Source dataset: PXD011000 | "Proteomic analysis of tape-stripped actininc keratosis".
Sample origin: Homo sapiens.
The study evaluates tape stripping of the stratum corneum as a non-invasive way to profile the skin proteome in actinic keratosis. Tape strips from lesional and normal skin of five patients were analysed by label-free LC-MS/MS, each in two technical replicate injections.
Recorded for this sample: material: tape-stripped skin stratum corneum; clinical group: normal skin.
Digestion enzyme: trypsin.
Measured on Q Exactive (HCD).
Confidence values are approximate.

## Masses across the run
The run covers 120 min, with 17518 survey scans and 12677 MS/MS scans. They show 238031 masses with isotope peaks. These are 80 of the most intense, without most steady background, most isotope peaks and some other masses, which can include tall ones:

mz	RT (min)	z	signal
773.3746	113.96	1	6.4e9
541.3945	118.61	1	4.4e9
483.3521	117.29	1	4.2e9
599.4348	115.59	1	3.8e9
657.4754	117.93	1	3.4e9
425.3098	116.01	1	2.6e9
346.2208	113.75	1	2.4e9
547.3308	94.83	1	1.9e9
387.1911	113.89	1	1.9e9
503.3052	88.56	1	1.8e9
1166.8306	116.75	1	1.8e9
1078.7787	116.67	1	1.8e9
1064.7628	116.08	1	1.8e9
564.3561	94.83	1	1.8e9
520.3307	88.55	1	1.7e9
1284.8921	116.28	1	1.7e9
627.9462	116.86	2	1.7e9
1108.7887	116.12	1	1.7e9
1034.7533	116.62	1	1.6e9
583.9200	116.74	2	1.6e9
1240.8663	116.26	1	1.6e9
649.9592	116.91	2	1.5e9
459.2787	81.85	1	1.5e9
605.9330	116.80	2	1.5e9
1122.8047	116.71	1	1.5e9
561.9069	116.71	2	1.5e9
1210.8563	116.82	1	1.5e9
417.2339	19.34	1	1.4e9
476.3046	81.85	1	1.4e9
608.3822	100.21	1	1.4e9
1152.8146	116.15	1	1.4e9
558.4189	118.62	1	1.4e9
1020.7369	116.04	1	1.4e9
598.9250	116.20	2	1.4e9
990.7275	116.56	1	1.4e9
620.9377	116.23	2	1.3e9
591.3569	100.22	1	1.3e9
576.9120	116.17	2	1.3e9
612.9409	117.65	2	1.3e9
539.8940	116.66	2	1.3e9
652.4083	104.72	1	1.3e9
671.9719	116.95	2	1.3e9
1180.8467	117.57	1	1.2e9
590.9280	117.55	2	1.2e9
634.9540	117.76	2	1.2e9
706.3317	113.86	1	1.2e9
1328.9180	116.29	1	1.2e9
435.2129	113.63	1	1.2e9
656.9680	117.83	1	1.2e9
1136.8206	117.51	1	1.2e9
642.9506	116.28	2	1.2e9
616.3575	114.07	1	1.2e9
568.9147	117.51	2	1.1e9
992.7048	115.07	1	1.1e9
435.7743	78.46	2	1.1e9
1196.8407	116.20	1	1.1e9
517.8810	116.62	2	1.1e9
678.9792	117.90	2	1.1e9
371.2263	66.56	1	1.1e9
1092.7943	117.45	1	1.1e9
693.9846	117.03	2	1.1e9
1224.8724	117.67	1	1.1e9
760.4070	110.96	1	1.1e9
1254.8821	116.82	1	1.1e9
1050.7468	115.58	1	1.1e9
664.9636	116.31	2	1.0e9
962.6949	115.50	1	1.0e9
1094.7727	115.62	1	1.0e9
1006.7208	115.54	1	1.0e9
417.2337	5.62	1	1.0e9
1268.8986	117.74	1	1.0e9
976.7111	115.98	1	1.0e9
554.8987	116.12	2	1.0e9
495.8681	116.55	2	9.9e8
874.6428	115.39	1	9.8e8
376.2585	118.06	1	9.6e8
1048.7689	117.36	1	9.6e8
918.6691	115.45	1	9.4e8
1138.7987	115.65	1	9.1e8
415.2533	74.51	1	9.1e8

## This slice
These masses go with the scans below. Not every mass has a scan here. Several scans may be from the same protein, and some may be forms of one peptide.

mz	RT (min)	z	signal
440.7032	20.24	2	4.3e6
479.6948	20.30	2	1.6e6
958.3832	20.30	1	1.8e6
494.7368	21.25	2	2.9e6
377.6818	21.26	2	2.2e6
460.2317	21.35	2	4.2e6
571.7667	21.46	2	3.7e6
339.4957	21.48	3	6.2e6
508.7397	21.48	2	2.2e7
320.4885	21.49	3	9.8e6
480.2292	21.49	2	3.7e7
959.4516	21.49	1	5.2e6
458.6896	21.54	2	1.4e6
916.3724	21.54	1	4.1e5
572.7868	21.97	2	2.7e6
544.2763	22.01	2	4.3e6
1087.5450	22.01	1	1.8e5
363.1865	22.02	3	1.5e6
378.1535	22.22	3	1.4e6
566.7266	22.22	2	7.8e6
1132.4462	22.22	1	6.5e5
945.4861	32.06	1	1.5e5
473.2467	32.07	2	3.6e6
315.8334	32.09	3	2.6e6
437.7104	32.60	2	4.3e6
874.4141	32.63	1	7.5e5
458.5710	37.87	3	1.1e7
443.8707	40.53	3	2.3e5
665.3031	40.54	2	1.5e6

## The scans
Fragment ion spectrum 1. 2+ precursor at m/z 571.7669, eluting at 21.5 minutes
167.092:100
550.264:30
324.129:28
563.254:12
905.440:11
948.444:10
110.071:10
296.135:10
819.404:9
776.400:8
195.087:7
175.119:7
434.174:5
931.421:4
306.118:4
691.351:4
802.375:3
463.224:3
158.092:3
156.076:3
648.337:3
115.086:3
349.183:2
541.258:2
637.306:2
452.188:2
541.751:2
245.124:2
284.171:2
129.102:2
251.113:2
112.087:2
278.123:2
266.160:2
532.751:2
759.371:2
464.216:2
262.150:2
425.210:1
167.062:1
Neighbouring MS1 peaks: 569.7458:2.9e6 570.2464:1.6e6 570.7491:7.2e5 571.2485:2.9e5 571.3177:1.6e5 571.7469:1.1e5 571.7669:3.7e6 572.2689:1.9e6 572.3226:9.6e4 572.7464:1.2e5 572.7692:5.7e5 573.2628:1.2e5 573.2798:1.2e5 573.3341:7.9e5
Rank 1: [+57.0215]-HEQARDSSR
Reliability: 0.75
Runners-up: H[+57.0215]EQARDSSR [0.10]
The site of the modification is ambiguous.
Protein: Filaggrin (FLG, P20930)
Interpreted peaks, assuming the first:
110.071	imm. H
112.087	imm. R-NH3
158.092	y1-NH3
167.092	a1
175.119	y1
195.087	b1
245.124	y2-NH3
262.150	y2
296.135	a2
306.118	b2-H2O
324.129	b2
349.183	y3
434.174	b3-H2O
452.188	b3
563.254	p-NH3^2+
691.351	y6
802.375	y7-NH3
819.404	y7
931.421	y8-NH3
948.444	y8

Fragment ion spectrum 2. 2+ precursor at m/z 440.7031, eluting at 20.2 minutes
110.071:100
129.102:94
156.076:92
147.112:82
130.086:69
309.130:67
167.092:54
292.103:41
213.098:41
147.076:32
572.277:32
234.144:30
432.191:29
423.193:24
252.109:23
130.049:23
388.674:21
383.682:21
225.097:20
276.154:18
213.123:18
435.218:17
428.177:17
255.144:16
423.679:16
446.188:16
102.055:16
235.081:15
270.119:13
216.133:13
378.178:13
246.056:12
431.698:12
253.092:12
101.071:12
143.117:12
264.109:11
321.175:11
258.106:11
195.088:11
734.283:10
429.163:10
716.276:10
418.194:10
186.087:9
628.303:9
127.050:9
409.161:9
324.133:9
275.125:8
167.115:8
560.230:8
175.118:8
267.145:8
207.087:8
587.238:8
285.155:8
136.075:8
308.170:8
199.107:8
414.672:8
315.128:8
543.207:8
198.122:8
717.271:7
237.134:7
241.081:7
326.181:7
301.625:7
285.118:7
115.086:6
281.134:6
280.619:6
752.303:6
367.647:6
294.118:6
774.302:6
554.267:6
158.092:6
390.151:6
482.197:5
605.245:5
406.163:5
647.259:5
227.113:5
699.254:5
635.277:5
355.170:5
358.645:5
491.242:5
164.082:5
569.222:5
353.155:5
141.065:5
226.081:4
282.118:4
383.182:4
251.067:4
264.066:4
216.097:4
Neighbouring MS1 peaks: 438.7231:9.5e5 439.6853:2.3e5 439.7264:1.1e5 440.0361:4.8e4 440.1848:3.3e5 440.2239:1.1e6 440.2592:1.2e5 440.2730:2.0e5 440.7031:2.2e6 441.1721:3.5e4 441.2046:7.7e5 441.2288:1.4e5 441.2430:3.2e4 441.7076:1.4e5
Rank 1: NH[+57.0215]HNSSK
Reliability: 0.45
Runners-up: [+57.0215]-NHHNSSK [0.25]
The site of the modification is ambiguous.
Protein: Filaggrin (FLG, P20930), if the peptide is right
Interpreted peaks, assuming the first:
110.071	imm. H
129.102	y1-H2O
130.086	y1-NH3
147.112	y1
216.133	y2-H2O
234.144	y2
252.109	internal-HN
280.619	b4^2+
281.134	a2
292.103	b2-NH3
309.130	b2
315.128	b5-H2O^2+
321.175	y3
324.133	b5^2+
358.645	b6-H2O^2+
367.647	b6^2+
383.682	y6^2+
418.194	a3
428.177	b3-H2O
429.163	b3-NH3
431.698	p-H2O^2+
432.191	p-NH3^2+
435.218	y4
446.188	b3
543.207	b4-NH3
554.267	y5-H2O
560.230	b4
572.277	y5
647.259	b5
717.271	b6-NH3

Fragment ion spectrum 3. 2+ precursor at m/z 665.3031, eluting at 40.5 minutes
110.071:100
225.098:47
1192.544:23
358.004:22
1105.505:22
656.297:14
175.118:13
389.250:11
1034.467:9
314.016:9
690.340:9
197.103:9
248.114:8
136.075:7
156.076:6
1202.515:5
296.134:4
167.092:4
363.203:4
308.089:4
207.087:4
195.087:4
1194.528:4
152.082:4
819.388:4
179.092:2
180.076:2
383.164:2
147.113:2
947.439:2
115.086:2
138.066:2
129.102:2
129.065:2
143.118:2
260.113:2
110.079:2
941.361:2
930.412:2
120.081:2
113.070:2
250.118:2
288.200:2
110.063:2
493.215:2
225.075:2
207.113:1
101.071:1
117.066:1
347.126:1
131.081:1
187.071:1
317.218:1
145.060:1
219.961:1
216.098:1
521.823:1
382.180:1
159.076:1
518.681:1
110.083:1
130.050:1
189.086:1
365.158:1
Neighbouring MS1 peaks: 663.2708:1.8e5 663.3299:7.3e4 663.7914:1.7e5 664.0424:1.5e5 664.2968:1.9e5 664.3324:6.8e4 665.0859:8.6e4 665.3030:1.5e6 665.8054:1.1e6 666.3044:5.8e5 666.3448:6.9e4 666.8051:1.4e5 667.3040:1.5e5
Rank 1: HSASQEGQ[+0.9840]DTIR
Reliability: 0.95
Protein: Filaggrin (FLG, P20930)
Interpreted peaks:
101.071	imm. Q
110.071	imm. H
131.081	internal-SA-CO
159.076	internal-SA
175.118	y1
187.071	internal-EG
197.103	a2
207.087	b2-H2O
216.098	internal-SQ
225.098	b2
288.200	y2
296.134	b3
365.158	b4-H2O
383.164	b4
389.250	y3
493.215	b5-H2O
656.297	p-H2O^2+
690.340	y6
819.388	y7
930.412	y8-NH3
941.361	b9
947.439	y8
1034.467	y9
1105.505	y10
1192.544	y11

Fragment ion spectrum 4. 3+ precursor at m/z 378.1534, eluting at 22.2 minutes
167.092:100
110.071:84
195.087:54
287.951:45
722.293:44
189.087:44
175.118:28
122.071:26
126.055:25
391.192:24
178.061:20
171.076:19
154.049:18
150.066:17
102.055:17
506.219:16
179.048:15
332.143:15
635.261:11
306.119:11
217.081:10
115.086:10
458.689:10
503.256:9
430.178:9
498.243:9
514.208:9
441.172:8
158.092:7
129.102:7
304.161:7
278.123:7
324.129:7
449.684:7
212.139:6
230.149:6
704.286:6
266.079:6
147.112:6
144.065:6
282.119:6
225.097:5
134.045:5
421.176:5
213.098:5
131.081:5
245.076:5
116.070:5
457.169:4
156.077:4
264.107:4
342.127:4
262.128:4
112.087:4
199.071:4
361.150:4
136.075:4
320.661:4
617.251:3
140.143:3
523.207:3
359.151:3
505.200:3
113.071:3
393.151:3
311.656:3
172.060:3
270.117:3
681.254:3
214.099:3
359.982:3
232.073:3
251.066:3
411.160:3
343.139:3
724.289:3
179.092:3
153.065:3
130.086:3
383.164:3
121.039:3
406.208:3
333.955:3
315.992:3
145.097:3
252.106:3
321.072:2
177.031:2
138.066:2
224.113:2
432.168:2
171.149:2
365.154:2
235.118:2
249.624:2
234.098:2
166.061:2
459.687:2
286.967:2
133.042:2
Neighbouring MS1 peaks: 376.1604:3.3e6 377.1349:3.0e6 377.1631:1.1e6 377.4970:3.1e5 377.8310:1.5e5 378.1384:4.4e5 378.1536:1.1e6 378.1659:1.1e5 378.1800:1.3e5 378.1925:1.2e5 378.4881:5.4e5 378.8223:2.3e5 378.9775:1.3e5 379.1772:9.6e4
Rank 1: SEGHSEDSER
Reliability: 0.99
Protein: Filaggrin (FLG, P20930)
Interpreted peaks:
102.055	imm. E
110.071	imm. H
112.087	imm. R-NH3
158.092	y1-NH3
175.118	y1
189.087	a2
199.071	b2-H2O
217.081	b2
264.107	internal-GHS-H2O
282.119	internal-GHS
304.161	y2
306.119	internal-EGH-H2O
324.129	internal-EGH
383.164	a4
391.192	y3
393.151	b4-H2O
411.160	b4
421.176	y7-H2O^2+
430.178	y7^2+
449.684	y8-H2O^2+
458.689	y8^2+
506.219	y4
514.208	y9-H2O^2+
523.207	y9^2+
617.251	y5-H2O
635.261	y5
704.286	y6-H2O
722.293	y6

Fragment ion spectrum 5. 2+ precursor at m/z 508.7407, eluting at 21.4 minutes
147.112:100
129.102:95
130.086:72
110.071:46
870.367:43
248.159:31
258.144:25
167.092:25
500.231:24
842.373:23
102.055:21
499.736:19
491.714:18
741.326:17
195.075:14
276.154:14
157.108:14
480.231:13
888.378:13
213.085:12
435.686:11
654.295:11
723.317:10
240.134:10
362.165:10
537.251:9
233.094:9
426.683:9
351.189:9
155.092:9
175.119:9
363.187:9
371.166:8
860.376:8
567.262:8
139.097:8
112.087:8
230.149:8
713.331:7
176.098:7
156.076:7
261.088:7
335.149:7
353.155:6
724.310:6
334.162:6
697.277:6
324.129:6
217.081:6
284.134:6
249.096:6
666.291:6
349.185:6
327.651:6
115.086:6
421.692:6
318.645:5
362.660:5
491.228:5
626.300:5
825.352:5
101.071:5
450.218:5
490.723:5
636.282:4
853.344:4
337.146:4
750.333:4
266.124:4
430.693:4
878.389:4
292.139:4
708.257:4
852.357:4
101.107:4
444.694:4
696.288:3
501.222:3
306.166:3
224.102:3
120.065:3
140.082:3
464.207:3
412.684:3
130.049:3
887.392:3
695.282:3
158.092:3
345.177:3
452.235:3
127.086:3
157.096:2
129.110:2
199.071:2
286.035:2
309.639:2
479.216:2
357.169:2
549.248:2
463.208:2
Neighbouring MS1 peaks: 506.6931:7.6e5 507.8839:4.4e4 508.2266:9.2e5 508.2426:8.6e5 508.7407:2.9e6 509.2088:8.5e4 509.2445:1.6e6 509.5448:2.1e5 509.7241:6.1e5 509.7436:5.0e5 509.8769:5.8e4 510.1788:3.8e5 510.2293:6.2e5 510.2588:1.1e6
Rank 1: RH[+57.0215]ESSSEK
Reliability: 0.65
Runners-up: [+57.0215]-RHESSSEK [0.10]
The site of the modification is ambiguous.
Protein: Filaggrin (FLG, P20930), if the peptide is right
Interpreted peaks, assuming the first:
101.107	imm. K
102.055	imm. E
110.071	imm. H
112.087	imm. R-NH3
129.102	y1-H2O
130.086	y1-NH3
147.112	y1
199.071	internal-ES-H2O
217.081	internal-ES
258.144	y2-H2O
276.154	y2
284.134	b4^2+
318.645	b5-H2O^2+
324.129	internal-H[+57.0215]E
327.651	b5^2+
334.162	b2-NH3
345.177	y3-H2O
351.189	b2
362.165	b6-H2O^2+
363.187	y3
371.166	b6^2+
426.683	b7-H2O^2+
430.693	y7^2+
435.686	b7^2+
450.218	y4
452.235	a3
463.208	b3-NH3
480.231	b3
499.736	p-H2O^2+
500.231	p-NH3^2+
537.251	y5
549.248	b4-H2O
567.262	b4
626.300	a5
636.282	b5-H2O
654.295	b5
666.291	y6
713.331	a6
723.317	b6-H2O
741.326	b6
842.373	a7
852.357	b7-H2O
853.344	b7-NH3
860.376	y7
870.367	b7

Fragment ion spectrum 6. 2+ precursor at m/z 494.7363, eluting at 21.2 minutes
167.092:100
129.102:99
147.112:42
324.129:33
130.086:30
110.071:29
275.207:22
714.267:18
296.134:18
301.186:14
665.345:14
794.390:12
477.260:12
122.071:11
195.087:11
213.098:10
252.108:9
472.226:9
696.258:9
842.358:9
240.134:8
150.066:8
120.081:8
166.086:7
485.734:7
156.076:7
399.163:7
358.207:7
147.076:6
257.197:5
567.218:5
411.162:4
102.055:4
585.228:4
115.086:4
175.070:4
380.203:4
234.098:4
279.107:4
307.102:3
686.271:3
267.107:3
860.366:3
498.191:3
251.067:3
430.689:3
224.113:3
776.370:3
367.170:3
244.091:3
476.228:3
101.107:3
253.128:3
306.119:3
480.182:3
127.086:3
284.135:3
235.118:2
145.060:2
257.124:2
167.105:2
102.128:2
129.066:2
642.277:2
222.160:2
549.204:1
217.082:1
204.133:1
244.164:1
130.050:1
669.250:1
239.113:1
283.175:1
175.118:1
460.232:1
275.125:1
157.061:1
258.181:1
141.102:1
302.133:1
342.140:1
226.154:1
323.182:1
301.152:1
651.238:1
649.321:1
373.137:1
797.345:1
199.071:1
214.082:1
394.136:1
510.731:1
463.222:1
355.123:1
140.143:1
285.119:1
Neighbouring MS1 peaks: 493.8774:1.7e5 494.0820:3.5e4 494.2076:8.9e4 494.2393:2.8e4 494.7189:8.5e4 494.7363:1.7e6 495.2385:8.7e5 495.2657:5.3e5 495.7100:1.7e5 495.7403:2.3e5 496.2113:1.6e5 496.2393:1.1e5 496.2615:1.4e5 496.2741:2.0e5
Rank 1: [+57.0215]-HESSSEKK
Reliability: 0.60
Runners-up: H[+57.0215]ESSSEKK [0.30]
The site of the modification is ambiguous.
Protein: Filaggrin (FLG, P20930)
Interpreted peaks, assuming the first:
101.107	imm. K
102.055	imm. E
110.071	imm. H
129.102	y1-H2O
130.086	y1-NH3
147.076	internal-SS-CO
147.112	y1
157.061	internal-SS-H2O
167.092	a1
175.070	internal-SS
195.087	b1
199.071	internal-ES-H2O
217.082	internal-ES
257.197	y2-H2O
258.181	y2-NH3
275.207	y2
296.134	a2
306.119	b2-H2O
324.129	b2
411.162	b3
480.182	b4-H2O
485.734	p-H2O^2+
498.191	b4
567.218	b5-H2O
585.228	b5
665.345	y6
686.271	a6
696.258	b6-H2O
714.267	b6
776.370	y7-H2O
794.390	y7
842.358	b7

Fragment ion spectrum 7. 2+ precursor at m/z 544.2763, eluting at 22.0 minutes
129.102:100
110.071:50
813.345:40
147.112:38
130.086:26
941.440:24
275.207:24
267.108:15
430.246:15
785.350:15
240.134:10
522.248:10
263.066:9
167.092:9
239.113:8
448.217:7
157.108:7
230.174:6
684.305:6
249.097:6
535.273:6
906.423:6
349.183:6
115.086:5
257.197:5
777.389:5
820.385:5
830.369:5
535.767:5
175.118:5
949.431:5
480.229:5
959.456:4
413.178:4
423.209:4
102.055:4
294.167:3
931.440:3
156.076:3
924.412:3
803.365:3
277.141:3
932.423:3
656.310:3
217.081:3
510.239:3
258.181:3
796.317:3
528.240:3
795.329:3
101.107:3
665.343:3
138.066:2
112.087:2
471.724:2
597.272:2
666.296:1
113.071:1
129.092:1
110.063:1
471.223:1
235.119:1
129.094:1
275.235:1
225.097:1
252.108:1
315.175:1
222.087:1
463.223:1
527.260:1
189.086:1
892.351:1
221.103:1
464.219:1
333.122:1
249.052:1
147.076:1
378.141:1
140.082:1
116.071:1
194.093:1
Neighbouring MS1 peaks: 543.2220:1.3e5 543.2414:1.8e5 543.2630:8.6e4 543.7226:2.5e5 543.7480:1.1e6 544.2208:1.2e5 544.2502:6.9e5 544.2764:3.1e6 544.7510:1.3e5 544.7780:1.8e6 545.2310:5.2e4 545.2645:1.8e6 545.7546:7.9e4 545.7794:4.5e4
Rank 1: RHESSSEKK
Reliability: 0.99
Protein: Filaggrin (FLG, P20930)
Interpreted peaks:
101.107	imm. K
102.055	imm. E
110.071	imm. H
112.087	imm. R-NH3
129.102	y1-H2O
130.086	y1-NH3
147.112	y1
189.086	internal-ES-CO
217.081	internal-ES
239.113	internal-HE-CO
249.097	internal-HE-H2O
257.197	y2-H2O
258.181	y2-NH3
267.108	internal-HE
275.207	y2
277.141	b2-NH3
294.167	b2
423.209	b3
471.223	b8^2+
510.239	b4
535.273	p-H2O^2+
535.767	p-NH3^2+
597.272	b5
656.310	a6
665.343	y6
666.296	b6-H2O
684.305	b6
785.350	a7
795.329	b7-H2O
796.317	b7-NH3
813.345	b7
924.412	b8-NH3
931.440	y8
941.440	b8

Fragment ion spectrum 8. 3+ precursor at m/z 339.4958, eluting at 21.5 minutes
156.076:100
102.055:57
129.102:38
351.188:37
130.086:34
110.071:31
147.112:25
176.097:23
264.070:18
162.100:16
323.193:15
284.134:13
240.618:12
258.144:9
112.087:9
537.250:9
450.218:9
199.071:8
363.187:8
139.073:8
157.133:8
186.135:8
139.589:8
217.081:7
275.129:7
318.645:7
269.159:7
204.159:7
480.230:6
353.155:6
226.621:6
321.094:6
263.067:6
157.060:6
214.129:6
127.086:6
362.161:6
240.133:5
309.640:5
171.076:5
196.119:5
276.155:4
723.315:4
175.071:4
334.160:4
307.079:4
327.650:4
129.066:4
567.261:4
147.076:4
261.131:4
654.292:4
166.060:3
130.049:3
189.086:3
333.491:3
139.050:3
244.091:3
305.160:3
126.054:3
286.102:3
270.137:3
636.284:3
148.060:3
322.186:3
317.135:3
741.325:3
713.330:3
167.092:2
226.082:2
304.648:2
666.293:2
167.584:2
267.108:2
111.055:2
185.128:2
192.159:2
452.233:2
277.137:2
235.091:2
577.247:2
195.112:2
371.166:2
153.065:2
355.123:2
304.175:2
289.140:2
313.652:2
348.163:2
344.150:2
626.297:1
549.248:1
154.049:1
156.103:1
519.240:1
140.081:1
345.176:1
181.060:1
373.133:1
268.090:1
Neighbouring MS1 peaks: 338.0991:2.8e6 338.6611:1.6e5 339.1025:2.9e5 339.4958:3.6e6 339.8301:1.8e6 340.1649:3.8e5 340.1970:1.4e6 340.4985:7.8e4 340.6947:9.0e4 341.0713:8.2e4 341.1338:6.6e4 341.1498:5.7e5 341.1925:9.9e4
Rank 1: [+57.0215]-RHESSSEK
Reliability: 0.80
Runners-up: RH[+57.0215]ESSSEK [0.10]
The site of the modification is ambiguous.
Protein: Filaggrin (FLG, P20930)
Interpreted peaks, assuming the first:
102.055	imm. E
110.071	imm. H
112.087	imm. R-NH3
129.102	y1-H2O
130.086	y1-NH3
147.076	internal-SS-CO
147.112	y1
157.060	internal-SS-H2O
167.092	b2-H2O^2+
167.584	b2-NH3^2+
175.071	internal-SS
176.097	b2^2+
186.135	a1
189.086	internal-ES-CO
199.071	internal-ES-H2O
214.129	b1
217.081	internal-ES
240.618	b3^2+
258.144	y2-H2O
267.108	internal-HE
275.129	b4-H2O^2+
276.155	y2
284.134	b4^2+
318.645	b5-H2O^2+
323.193	a2
327.650	b5^2+
333.491	p-H2O^3+
334.160	b2-NH3
345.176	y3-H2O
351.188	b2
362.161	b6-H2O^2+
363.187	y3
371.166	b6^2+
450.218	y4
452.233	a3
480.230	b3
519.240	y5-H2O
537.250	y5
549.248	b4-H2O
567.261	b4
626.297	a5
636.284	b5-H2O
654.292	b5
666.293	y6
713.330	a6
723.315	b6-H2O
741.325	b6

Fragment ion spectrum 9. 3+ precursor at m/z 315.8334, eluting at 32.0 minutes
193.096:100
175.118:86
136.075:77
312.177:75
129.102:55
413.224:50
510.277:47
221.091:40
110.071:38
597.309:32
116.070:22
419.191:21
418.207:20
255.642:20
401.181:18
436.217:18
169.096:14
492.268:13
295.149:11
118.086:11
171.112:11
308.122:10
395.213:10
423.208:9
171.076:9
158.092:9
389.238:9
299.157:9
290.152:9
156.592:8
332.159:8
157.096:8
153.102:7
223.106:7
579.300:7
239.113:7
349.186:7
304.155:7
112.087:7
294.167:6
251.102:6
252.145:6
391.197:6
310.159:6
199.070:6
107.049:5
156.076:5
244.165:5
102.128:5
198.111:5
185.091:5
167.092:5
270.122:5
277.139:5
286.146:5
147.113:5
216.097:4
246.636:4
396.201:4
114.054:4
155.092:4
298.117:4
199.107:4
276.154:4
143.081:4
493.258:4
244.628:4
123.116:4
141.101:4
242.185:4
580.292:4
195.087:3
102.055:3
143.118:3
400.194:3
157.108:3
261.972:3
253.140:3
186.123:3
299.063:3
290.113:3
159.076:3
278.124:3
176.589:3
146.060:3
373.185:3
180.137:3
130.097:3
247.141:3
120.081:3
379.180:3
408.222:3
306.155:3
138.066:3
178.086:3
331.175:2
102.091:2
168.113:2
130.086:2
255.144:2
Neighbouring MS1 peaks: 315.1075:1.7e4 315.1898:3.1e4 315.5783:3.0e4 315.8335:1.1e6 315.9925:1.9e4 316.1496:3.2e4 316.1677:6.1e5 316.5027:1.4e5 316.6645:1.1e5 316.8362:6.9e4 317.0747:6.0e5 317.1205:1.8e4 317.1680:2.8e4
Rank 1: KGYSPTHR
Reliability: 0.99
Protein: Filaggrin (FLG, P20930)
Interpreted peaks:
110.071	imm. H
112.087	imm. R-NH3
136.075	imm. Y
156.592	y2^2+
157.096	internal-SP-CO
157.108	y1-H2O
158.092	y1-NH3
168.113	b2-H2O
169.096	b2-NH3
171.112	internal-PT-CO
175.118	y1
185.091	internal-SP
186.123	b2
193.096	internal-GY-CO
198.111	y3-H2O^2+
199.107	internal-PT
221.091	internal-GY
223.106	internal-YS-CO
239.113	internal-TH
246.636	y4-H2O^2+
251.102	internal-YS
255.642	y4^2+
290.113	internal-GYS-H2O
290.152	y5-H2O^2+
294.167	y2-H2O
295.149	y2-NH3
299.157	y5^2+
308.122	internal-GYS
310.159	p-NH3^3+
312.177	y2
331.175	b3-H2O
332.159	b3-NH3
349.186	b3
395.213	y3-H2O
396.201	y3-NH3
400.194	y7-H2O^2+
408.222	a4
413.224	y3
418.207	b4-H2O
419.191	b4-NH3
436.217	b4
492.268	y4-H2O
510.277	y4
579.300	y5-H2O
597.309	y5

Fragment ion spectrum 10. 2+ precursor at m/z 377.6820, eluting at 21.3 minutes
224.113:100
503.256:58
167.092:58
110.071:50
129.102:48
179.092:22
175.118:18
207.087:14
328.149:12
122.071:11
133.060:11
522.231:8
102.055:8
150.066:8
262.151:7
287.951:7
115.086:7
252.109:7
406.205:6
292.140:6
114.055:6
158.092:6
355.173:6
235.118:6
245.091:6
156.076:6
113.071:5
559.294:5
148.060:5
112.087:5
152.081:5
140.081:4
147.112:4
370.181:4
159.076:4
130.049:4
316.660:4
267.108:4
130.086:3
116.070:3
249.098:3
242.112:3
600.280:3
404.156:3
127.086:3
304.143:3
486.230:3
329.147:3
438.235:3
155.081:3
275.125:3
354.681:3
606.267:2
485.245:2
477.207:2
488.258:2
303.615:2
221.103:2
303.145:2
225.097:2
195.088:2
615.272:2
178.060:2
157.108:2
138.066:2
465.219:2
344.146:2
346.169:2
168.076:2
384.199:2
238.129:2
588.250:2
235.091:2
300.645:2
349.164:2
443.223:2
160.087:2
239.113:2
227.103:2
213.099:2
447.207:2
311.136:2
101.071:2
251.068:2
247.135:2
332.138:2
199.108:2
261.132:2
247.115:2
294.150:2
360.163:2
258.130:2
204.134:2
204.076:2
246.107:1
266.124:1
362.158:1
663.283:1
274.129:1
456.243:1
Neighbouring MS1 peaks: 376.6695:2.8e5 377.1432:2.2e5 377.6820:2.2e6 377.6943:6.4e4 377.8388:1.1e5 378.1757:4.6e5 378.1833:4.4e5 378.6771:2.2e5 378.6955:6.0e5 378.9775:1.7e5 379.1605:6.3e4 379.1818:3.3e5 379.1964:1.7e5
Rank 1: not identified

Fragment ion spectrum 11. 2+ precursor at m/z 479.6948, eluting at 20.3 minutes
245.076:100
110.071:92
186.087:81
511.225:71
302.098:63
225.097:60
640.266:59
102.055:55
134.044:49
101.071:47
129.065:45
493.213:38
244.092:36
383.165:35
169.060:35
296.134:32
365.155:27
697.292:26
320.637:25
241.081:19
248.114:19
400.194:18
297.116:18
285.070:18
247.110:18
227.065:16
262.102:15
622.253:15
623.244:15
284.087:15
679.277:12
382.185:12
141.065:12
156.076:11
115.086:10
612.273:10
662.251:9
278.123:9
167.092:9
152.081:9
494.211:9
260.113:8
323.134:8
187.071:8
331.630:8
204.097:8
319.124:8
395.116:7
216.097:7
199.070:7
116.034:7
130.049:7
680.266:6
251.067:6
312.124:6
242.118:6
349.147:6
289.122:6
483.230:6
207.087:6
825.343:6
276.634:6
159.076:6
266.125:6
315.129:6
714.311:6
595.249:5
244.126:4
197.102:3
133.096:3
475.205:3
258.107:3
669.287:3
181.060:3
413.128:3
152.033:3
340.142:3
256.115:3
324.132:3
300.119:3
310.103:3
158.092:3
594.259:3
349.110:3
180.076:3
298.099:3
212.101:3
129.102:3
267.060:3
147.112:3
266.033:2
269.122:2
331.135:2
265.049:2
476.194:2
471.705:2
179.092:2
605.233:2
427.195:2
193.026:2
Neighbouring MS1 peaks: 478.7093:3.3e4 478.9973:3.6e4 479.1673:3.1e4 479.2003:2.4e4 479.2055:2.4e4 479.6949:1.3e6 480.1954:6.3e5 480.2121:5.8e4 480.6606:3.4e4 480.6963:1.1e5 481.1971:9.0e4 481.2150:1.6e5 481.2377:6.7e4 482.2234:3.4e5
Compared with scan 3, the neutral mass is about 371.22 Da lighter. The peaks in common include scan 3's b2, b3 and b4. Moved by the same mass: scan 3's y6 to 319.124 (y3 here).
Rank 1: HSASQEGQD
Reliability: 0.99
Protein: Filaggrin (FLG, P20930)
Interpreted peaks:
101.071	imm. Q
102.055	imm. E
110.071	imm. H
116.034	y1-H2O
134.044	y1
141.065	internal-SA-H2O
158.092	internal-GQ-CO
159.076	internal-SA
169.060	internal-EG-H2O
186.087	internal-GQ
187.071	internal-EG
197.102	a2
207.087	b2-H2O
216.097	internal-SQ
225.097	b2
244.092	y2-H2O
245.076	y2-NH3
247.110	b5-H2O^2+
256.115	b5^2+
258.107	internal-QE
262.102	y2
278.123	b3-H2O
296.134	b3
297.116	internal-QEG-H2O
302.098	y3-NH3
312.124	b6-NH3^2+
315.129	internal-QEG
319.124	y3
320.637	b6^2+
340.142	b7-H2O^2+
349.147	b7^2+
365.155	b4-H2O
383.165	b4
483.230	a5
493.213	b5-H2O
511.225	b5
612.273	a6
622.253	b6-H2O
623.244	b6-NH3
640.266	b6
679.277	b7-H2O
680.266	b7-NH3
697.292	b7
825.343	b8

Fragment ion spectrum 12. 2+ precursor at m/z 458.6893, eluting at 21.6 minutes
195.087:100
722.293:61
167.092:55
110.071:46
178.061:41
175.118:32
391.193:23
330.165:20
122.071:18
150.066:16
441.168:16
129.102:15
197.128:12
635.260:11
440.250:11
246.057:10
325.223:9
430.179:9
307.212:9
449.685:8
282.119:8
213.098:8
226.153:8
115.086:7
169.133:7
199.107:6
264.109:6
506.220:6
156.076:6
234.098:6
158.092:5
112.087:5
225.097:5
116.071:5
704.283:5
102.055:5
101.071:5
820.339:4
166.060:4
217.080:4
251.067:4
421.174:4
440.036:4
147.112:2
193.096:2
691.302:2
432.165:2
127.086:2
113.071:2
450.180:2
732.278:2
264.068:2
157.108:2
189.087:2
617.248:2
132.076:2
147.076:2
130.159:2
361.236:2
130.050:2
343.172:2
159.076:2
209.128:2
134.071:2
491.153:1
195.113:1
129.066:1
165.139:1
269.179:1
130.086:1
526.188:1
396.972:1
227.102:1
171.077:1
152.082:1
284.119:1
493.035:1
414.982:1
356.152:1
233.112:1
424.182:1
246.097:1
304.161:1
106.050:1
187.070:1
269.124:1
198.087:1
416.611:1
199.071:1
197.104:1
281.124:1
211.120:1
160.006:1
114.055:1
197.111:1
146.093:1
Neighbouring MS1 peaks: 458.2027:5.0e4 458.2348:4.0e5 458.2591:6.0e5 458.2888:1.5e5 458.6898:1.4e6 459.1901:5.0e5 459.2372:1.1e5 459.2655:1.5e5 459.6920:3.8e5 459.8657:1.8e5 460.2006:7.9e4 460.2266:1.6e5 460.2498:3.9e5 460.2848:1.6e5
Compared with scan 4, the neutral mass is about 216.07 Da lighter. Shared peaks include that scan's y1, y2, y3, y4, y5, y6 and y7^2+. Moved by the same mass: scan 4's b4 to 195.087 (b2 here).
Rank 1: GHSEDSER
Reliability: 0.99
Protein: Filaggrin (FLG, P20930)
Interpreted peaks:
102.055	imm. E
110.071	imm. H
112.087	imm. R-NH3
157.108	y1-H2O
158.092	y1-NH3
167.092	a2
175.118	y1
189.087	internal-SE-CO
195.087	b2
197.104	internal-HS-CO
199.071	internal-SE-H2O
217.080	internal-SE
225.097	internal-HS
264.109	b3-H2O
282.119	b3
304.161	y2
391.193	y3
421.174	y7-H2O^2+
430.179	y7^2+
449.685	p-H2O^2+
450.180	p-NH3^2+
506.220	y4
526.188	b5
617.248	y5-H2O
635.260	y5
704.283	y6-H2O
722.293	y6

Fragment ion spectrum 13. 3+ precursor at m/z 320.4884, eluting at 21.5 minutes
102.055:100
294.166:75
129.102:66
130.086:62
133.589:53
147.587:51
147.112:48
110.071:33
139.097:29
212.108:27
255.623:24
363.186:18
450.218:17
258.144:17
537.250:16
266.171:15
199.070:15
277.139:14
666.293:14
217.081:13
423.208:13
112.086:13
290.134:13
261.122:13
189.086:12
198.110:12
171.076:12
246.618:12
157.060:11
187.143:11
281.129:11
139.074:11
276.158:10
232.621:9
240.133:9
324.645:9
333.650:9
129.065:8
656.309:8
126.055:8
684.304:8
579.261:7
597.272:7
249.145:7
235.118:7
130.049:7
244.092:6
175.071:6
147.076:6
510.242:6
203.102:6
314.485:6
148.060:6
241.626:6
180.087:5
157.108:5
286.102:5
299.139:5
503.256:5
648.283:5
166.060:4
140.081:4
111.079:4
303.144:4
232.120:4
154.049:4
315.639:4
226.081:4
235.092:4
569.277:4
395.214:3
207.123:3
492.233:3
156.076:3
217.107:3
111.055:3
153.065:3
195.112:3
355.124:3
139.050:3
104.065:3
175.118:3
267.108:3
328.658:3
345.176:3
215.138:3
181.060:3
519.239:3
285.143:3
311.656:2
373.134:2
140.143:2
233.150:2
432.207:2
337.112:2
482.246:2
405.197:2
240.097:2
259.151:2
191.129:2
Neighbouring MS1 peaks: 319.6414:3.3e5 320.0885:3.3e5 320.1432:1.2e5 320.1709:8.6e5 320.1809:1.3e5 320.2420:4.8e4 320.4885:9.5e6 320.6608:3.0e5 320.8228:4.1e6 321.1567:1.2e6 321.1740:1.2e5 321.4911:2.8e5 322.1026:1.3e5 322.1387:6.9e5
Against scan 7, this peptide measures about 128.09 Da lighter. Shared peaks include that scan's b2, b3, b4, b5, b6 and y1. Moved by the same mass: that scan's y6 to 537.250 (y5 here).
Rank 1: RHESSSEK
Reliability: 0.99
Protein: Filaggrin (FLG, P20930)
Interpreted peaks:
102.055	imm. E
110.071	imm. H
112.086	imm. R-NH3
129.102	y1-H2O
130.086	y1-NH3
139.074	b2-NH3^2+
147.076	internal-SS-CO
147.112	y1
147.587	b2^2+
157.060	internal-SS-H2O
175.071	internal-SS
189.086	internal-ES-CO
199.070	internal-ES-H2O
203.102	b3-H2O^2+
212.108	b3^2+
217.081	internal-ES
246.618	b4-H2O^2+
255.623	b4^2+
258.144	y2-H2O
266.171	a2
267.108	internal-HE
276.158	y2
277.139	b2-NH3
290.134	b5-H2O^2+
294.166	b2
299.139	b5^2+
314.485	p-H2O^3+
324.645	y6-H2O^2+
333.650	y6^2+
345.176	y3-H2O
363.186	y3
395.214	a3
405.197	b3-H2O
423.208	b3
432.207	y4-H2O
450.218	y4
482.246	a4
492.233	b4-H2O
510.242	b4
519.239	y5-H2O
537.250	y5
569.277	a5
579.261	b5-H2O
597.272	b5
648.283	y6-H2O
656.309	a6
666.293	y6
684.304	b6

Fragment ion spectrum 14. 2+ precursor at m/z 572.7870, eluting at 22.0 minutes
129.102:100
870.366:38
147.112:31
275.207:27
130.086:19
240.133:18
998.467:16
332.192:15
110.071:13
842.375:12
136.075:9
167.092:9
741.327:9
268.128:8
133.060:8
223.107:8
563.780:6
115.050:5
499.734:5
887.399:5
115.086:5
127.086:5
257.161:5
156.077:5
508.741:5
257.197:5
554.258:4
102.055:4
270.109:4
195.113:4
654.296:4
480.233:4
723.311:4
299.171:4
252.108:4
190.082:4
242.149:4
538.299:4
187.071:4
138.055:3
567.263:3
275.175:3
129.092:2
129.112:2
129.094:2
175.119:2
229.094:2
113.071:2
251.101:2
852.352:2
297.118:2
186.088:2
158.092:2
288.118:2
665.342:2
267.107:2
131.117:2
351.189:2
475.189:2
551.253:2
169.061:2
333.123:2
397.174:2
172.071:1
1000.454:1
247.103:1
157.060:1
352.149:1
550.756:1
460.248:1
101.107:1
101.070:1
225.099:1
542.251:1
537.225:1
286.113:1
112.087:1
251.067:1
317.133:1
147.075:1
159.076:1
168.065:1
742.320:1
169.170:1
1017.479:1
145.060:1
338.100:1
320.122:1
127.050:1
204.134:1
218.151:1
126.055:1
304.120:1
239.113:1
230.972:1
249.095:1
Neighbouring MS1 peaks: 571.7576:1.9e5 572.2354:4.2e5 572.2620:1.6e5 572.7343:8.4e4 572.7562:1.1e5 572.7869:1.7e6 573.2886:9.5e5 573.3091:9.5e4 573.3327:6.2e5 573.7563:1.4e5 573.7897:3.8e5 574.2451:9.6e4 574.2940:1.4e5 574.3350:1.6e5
Rank 1: [+57.0215]-RHESSSEKK
Reliability: 0.50
Runners-up: RH[+57.0215]ESSSEKK [0.25]
The site of the modification is ambiguous.
Protein: Filaggrin (FLG, P20930), if the peptide is right
Interpreted peaks, assuming the first:
101.107	imm. K
102.055	imm. E
110.071	imm. H
112.087	imm. R-NH3
129.102	y1-H2O
129.112	imm. R
130.086	y1-NH3
147.112	y1
257.197	y2-H2O
275.207	y2
351.189	b2
480.233	b3
499.734	b8^2+
563.780	p-H2O^2+
567.263	b4
654.296	b5
665.342	y6
723.311	b6-H2O
741.327	b6
842.375	a7
852.352	b7-H2O
870.366	b7
998.467	b8

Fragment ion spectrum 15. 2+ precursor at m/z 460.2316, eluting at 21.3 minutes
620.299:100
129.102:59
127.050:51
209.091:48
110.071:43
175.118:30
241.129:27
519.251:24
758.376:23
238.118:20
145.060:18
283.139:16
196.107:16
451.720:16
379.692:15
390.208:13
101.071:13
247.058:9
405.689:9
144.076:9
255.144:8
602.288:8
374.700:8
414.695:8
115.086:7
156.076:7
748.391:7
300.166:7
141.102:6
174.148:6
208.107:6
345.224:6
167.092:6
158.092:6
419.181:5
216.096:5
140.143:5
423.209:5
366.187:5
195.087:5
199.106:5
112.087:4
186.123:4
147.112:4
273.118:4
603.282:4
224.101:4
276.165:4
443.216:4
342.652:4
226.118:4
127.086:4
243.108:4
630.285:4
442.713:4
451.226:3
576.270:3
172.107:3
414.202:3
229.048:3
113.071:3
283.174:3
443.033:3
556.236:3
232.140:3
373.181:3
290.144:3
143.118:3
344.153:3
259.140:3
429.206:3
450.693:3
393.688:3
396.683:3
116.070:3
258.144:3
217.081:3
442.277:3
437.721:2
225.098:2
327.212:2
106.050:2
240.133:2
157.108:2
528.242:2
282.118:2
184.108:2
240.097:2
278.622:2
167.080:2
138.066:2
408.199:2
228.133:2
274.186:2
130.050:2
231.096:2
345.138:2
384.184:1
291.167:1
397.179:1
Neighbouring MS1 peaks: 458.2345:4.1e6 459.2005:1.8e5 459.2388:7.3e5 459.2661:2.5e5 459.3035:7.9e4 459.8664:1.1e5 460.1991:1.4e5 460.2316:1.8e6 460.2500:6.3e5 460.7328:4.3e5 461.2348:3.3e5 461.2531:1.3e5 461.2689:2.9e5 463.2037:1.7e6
Rank 1: [+57.0215]-NKTENTR
Reliability: 0.80
Protein: Filaggrin (FLG, P20930), if the peptide is right
Interpreted peaks:
112.087	imm. R-NH3
144.076	a1
157.108	y1-H2O
158.092	y1-NH3
175.118	y1
259.140	y2-NH3
276.165	y2
283.139	b2-NH3
300.166	b2
345.138	internal-TEN
366.187	y6-NH3^2+
373.181	b6^2+
374.700	y6^2+
384.184	b3-NH3
390.208	y3
451.226	p-H2O^2+
451.720	p-NH3^2+
519.251	y4
602.288	y5-H2O
620.299	y5
748.391	y6

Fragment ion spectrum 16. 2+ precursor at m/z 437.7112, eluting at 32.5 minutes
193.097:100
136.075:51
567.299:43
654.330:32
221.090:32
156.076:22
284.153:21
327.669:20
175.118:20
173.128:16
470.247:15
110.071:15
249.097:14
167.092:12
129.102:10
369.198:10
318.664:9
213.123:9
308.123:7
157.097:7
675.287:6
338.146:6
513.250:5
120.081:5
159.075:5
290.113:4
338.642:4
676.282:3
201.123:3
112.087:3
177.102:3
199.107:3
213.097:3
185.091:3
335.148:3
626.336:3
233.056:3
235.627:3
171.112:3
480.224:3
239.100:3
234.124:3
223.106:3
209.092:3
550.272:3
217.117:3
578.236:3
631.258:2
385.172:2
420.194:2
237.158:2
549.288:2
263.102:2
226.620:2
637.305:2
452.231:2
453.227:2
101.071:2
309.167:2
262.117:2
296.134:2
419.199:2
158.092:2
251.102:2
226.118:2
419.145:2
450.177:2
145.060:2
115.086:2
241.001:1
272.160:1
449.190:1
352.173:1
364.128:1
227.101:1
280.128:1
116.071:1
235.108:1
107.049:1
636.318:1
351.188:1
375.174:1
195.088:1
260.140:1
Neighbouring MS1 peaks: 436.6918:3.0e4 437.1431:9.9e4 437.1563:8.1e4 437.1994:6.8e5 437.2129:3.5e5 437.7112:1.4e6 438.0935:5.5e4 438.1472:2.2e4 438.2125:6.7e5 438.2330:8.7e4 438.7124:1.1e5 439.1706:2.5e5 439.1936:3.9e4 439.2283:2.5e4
Rank 1: GYSPTH[+57.0215]R
Reliability: 0.90
Protein: Filaggrin (FLG, P20930)
Interpreted peaks:
110.071	imm. H
112.087	imm. R-NH3
136.075	imm. Y
157.097	internal-SP-CO
158.092	y1-NH3
171.112	internal-PT-CO
175.118	y1
185.091	internal-SP
193.097	a2
199.107	internal-PT
221.090	b2
223.106	internal-YS-CO
251.102	internal-YS
280.128	a3
284.153	y4^2+
290.113	b3-H2O
296.134	internal-TH[+57.0215]
308.123	b3
318.664	y5-H2O^2+
327.669	y5^2+
351.188	y2-H2O
352.173	y2-NH3
369.198	y2
452.231	y3-H2O
470.247	y3
549.288	y4-H2O
550.272	y4-NH3
567.299	y4
636.318	y5-H2O
637.305	y5-NH3
654.330	y5

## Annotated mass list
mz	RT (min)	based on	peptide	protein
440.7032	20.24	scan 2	NH[+57.0215]HNSSK (only a guess)	FLG, if the peptide is right
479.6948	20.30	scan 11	HSASQEGQD	FLG
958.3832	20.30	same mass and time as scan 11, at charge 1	HSASQEGQD	FLG
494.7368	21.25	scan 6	[+57.0215]-HESSSEKK (site uncertain)	FLG
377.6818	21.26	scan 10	not assigned	-
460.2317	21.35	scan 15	[+57.0215]-NKTENTR (uncertain)	FLG, if the peptide is right
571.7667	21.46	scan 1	[+57.0215]-HEQARDSSR (site uncertain)	FLG
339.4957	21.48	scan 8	[+57.0215]-RHESSSEK (site uncertain)	FLG
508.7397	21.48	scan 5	RH[+57.0215]ESSSEK (uncertain)	FLG, if the peptide is right
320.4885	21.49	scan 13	RHESSSEK	FLG
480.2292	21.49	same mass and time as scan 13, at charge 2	RHESSSEK	FLG
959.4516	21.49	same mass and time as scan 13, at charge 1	RHESSSEK	FLG
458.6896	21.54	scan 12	GHSEDSER	FLG
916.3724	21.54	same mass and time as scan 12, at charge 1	GHSEDSER	FLG
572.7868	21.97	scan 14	[+57.0215]-RHESSSEKK (only a guess)	FLG, if the peptide is right
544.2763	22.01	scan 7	RHESSSEKK	FLG
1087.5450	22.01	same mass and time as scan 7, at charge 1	RHESSSEKK	FLG
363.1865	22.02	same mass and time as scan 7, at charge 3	RHESSSEKK	FLG
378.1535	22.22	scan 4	SEGHSEDSER	FLG
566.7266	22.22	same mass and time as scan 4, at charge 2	SEGHSEDSER	FLG
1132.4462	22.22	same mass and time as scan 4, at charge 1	SEGHSEDSER	FLG
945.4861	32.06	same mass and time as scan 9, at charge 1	KGYSPTHR	FLG
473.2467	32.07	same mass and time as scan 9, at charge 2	KGYSPTHR	FLG
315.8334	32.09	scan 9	KGYSPTHR	FLG
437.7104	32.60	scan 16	GYSPTH[+57.0215]R	FLG
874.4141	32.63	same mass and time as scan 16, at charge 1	GYSPTH[+57.0215]R	FLG
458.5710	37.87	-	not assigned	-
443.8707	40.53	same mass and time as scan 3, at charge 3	HSASQEGQ[+0.9840]DTIR	FLG
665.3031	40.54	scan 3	HSASQEGQ[+0.9840]DTIR	FLG

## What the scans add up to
- Scans 1, 3, 4, 6, 7, 8, 9, 11, 12, 13 and 16: 10 peptides of Filaggrin (FLG, P20930). These scans cover residues 151-159, 162-169, 303-312 and 497-517 of its 4061 residues. Scans 2, 5, 14 and 15 may belong here too.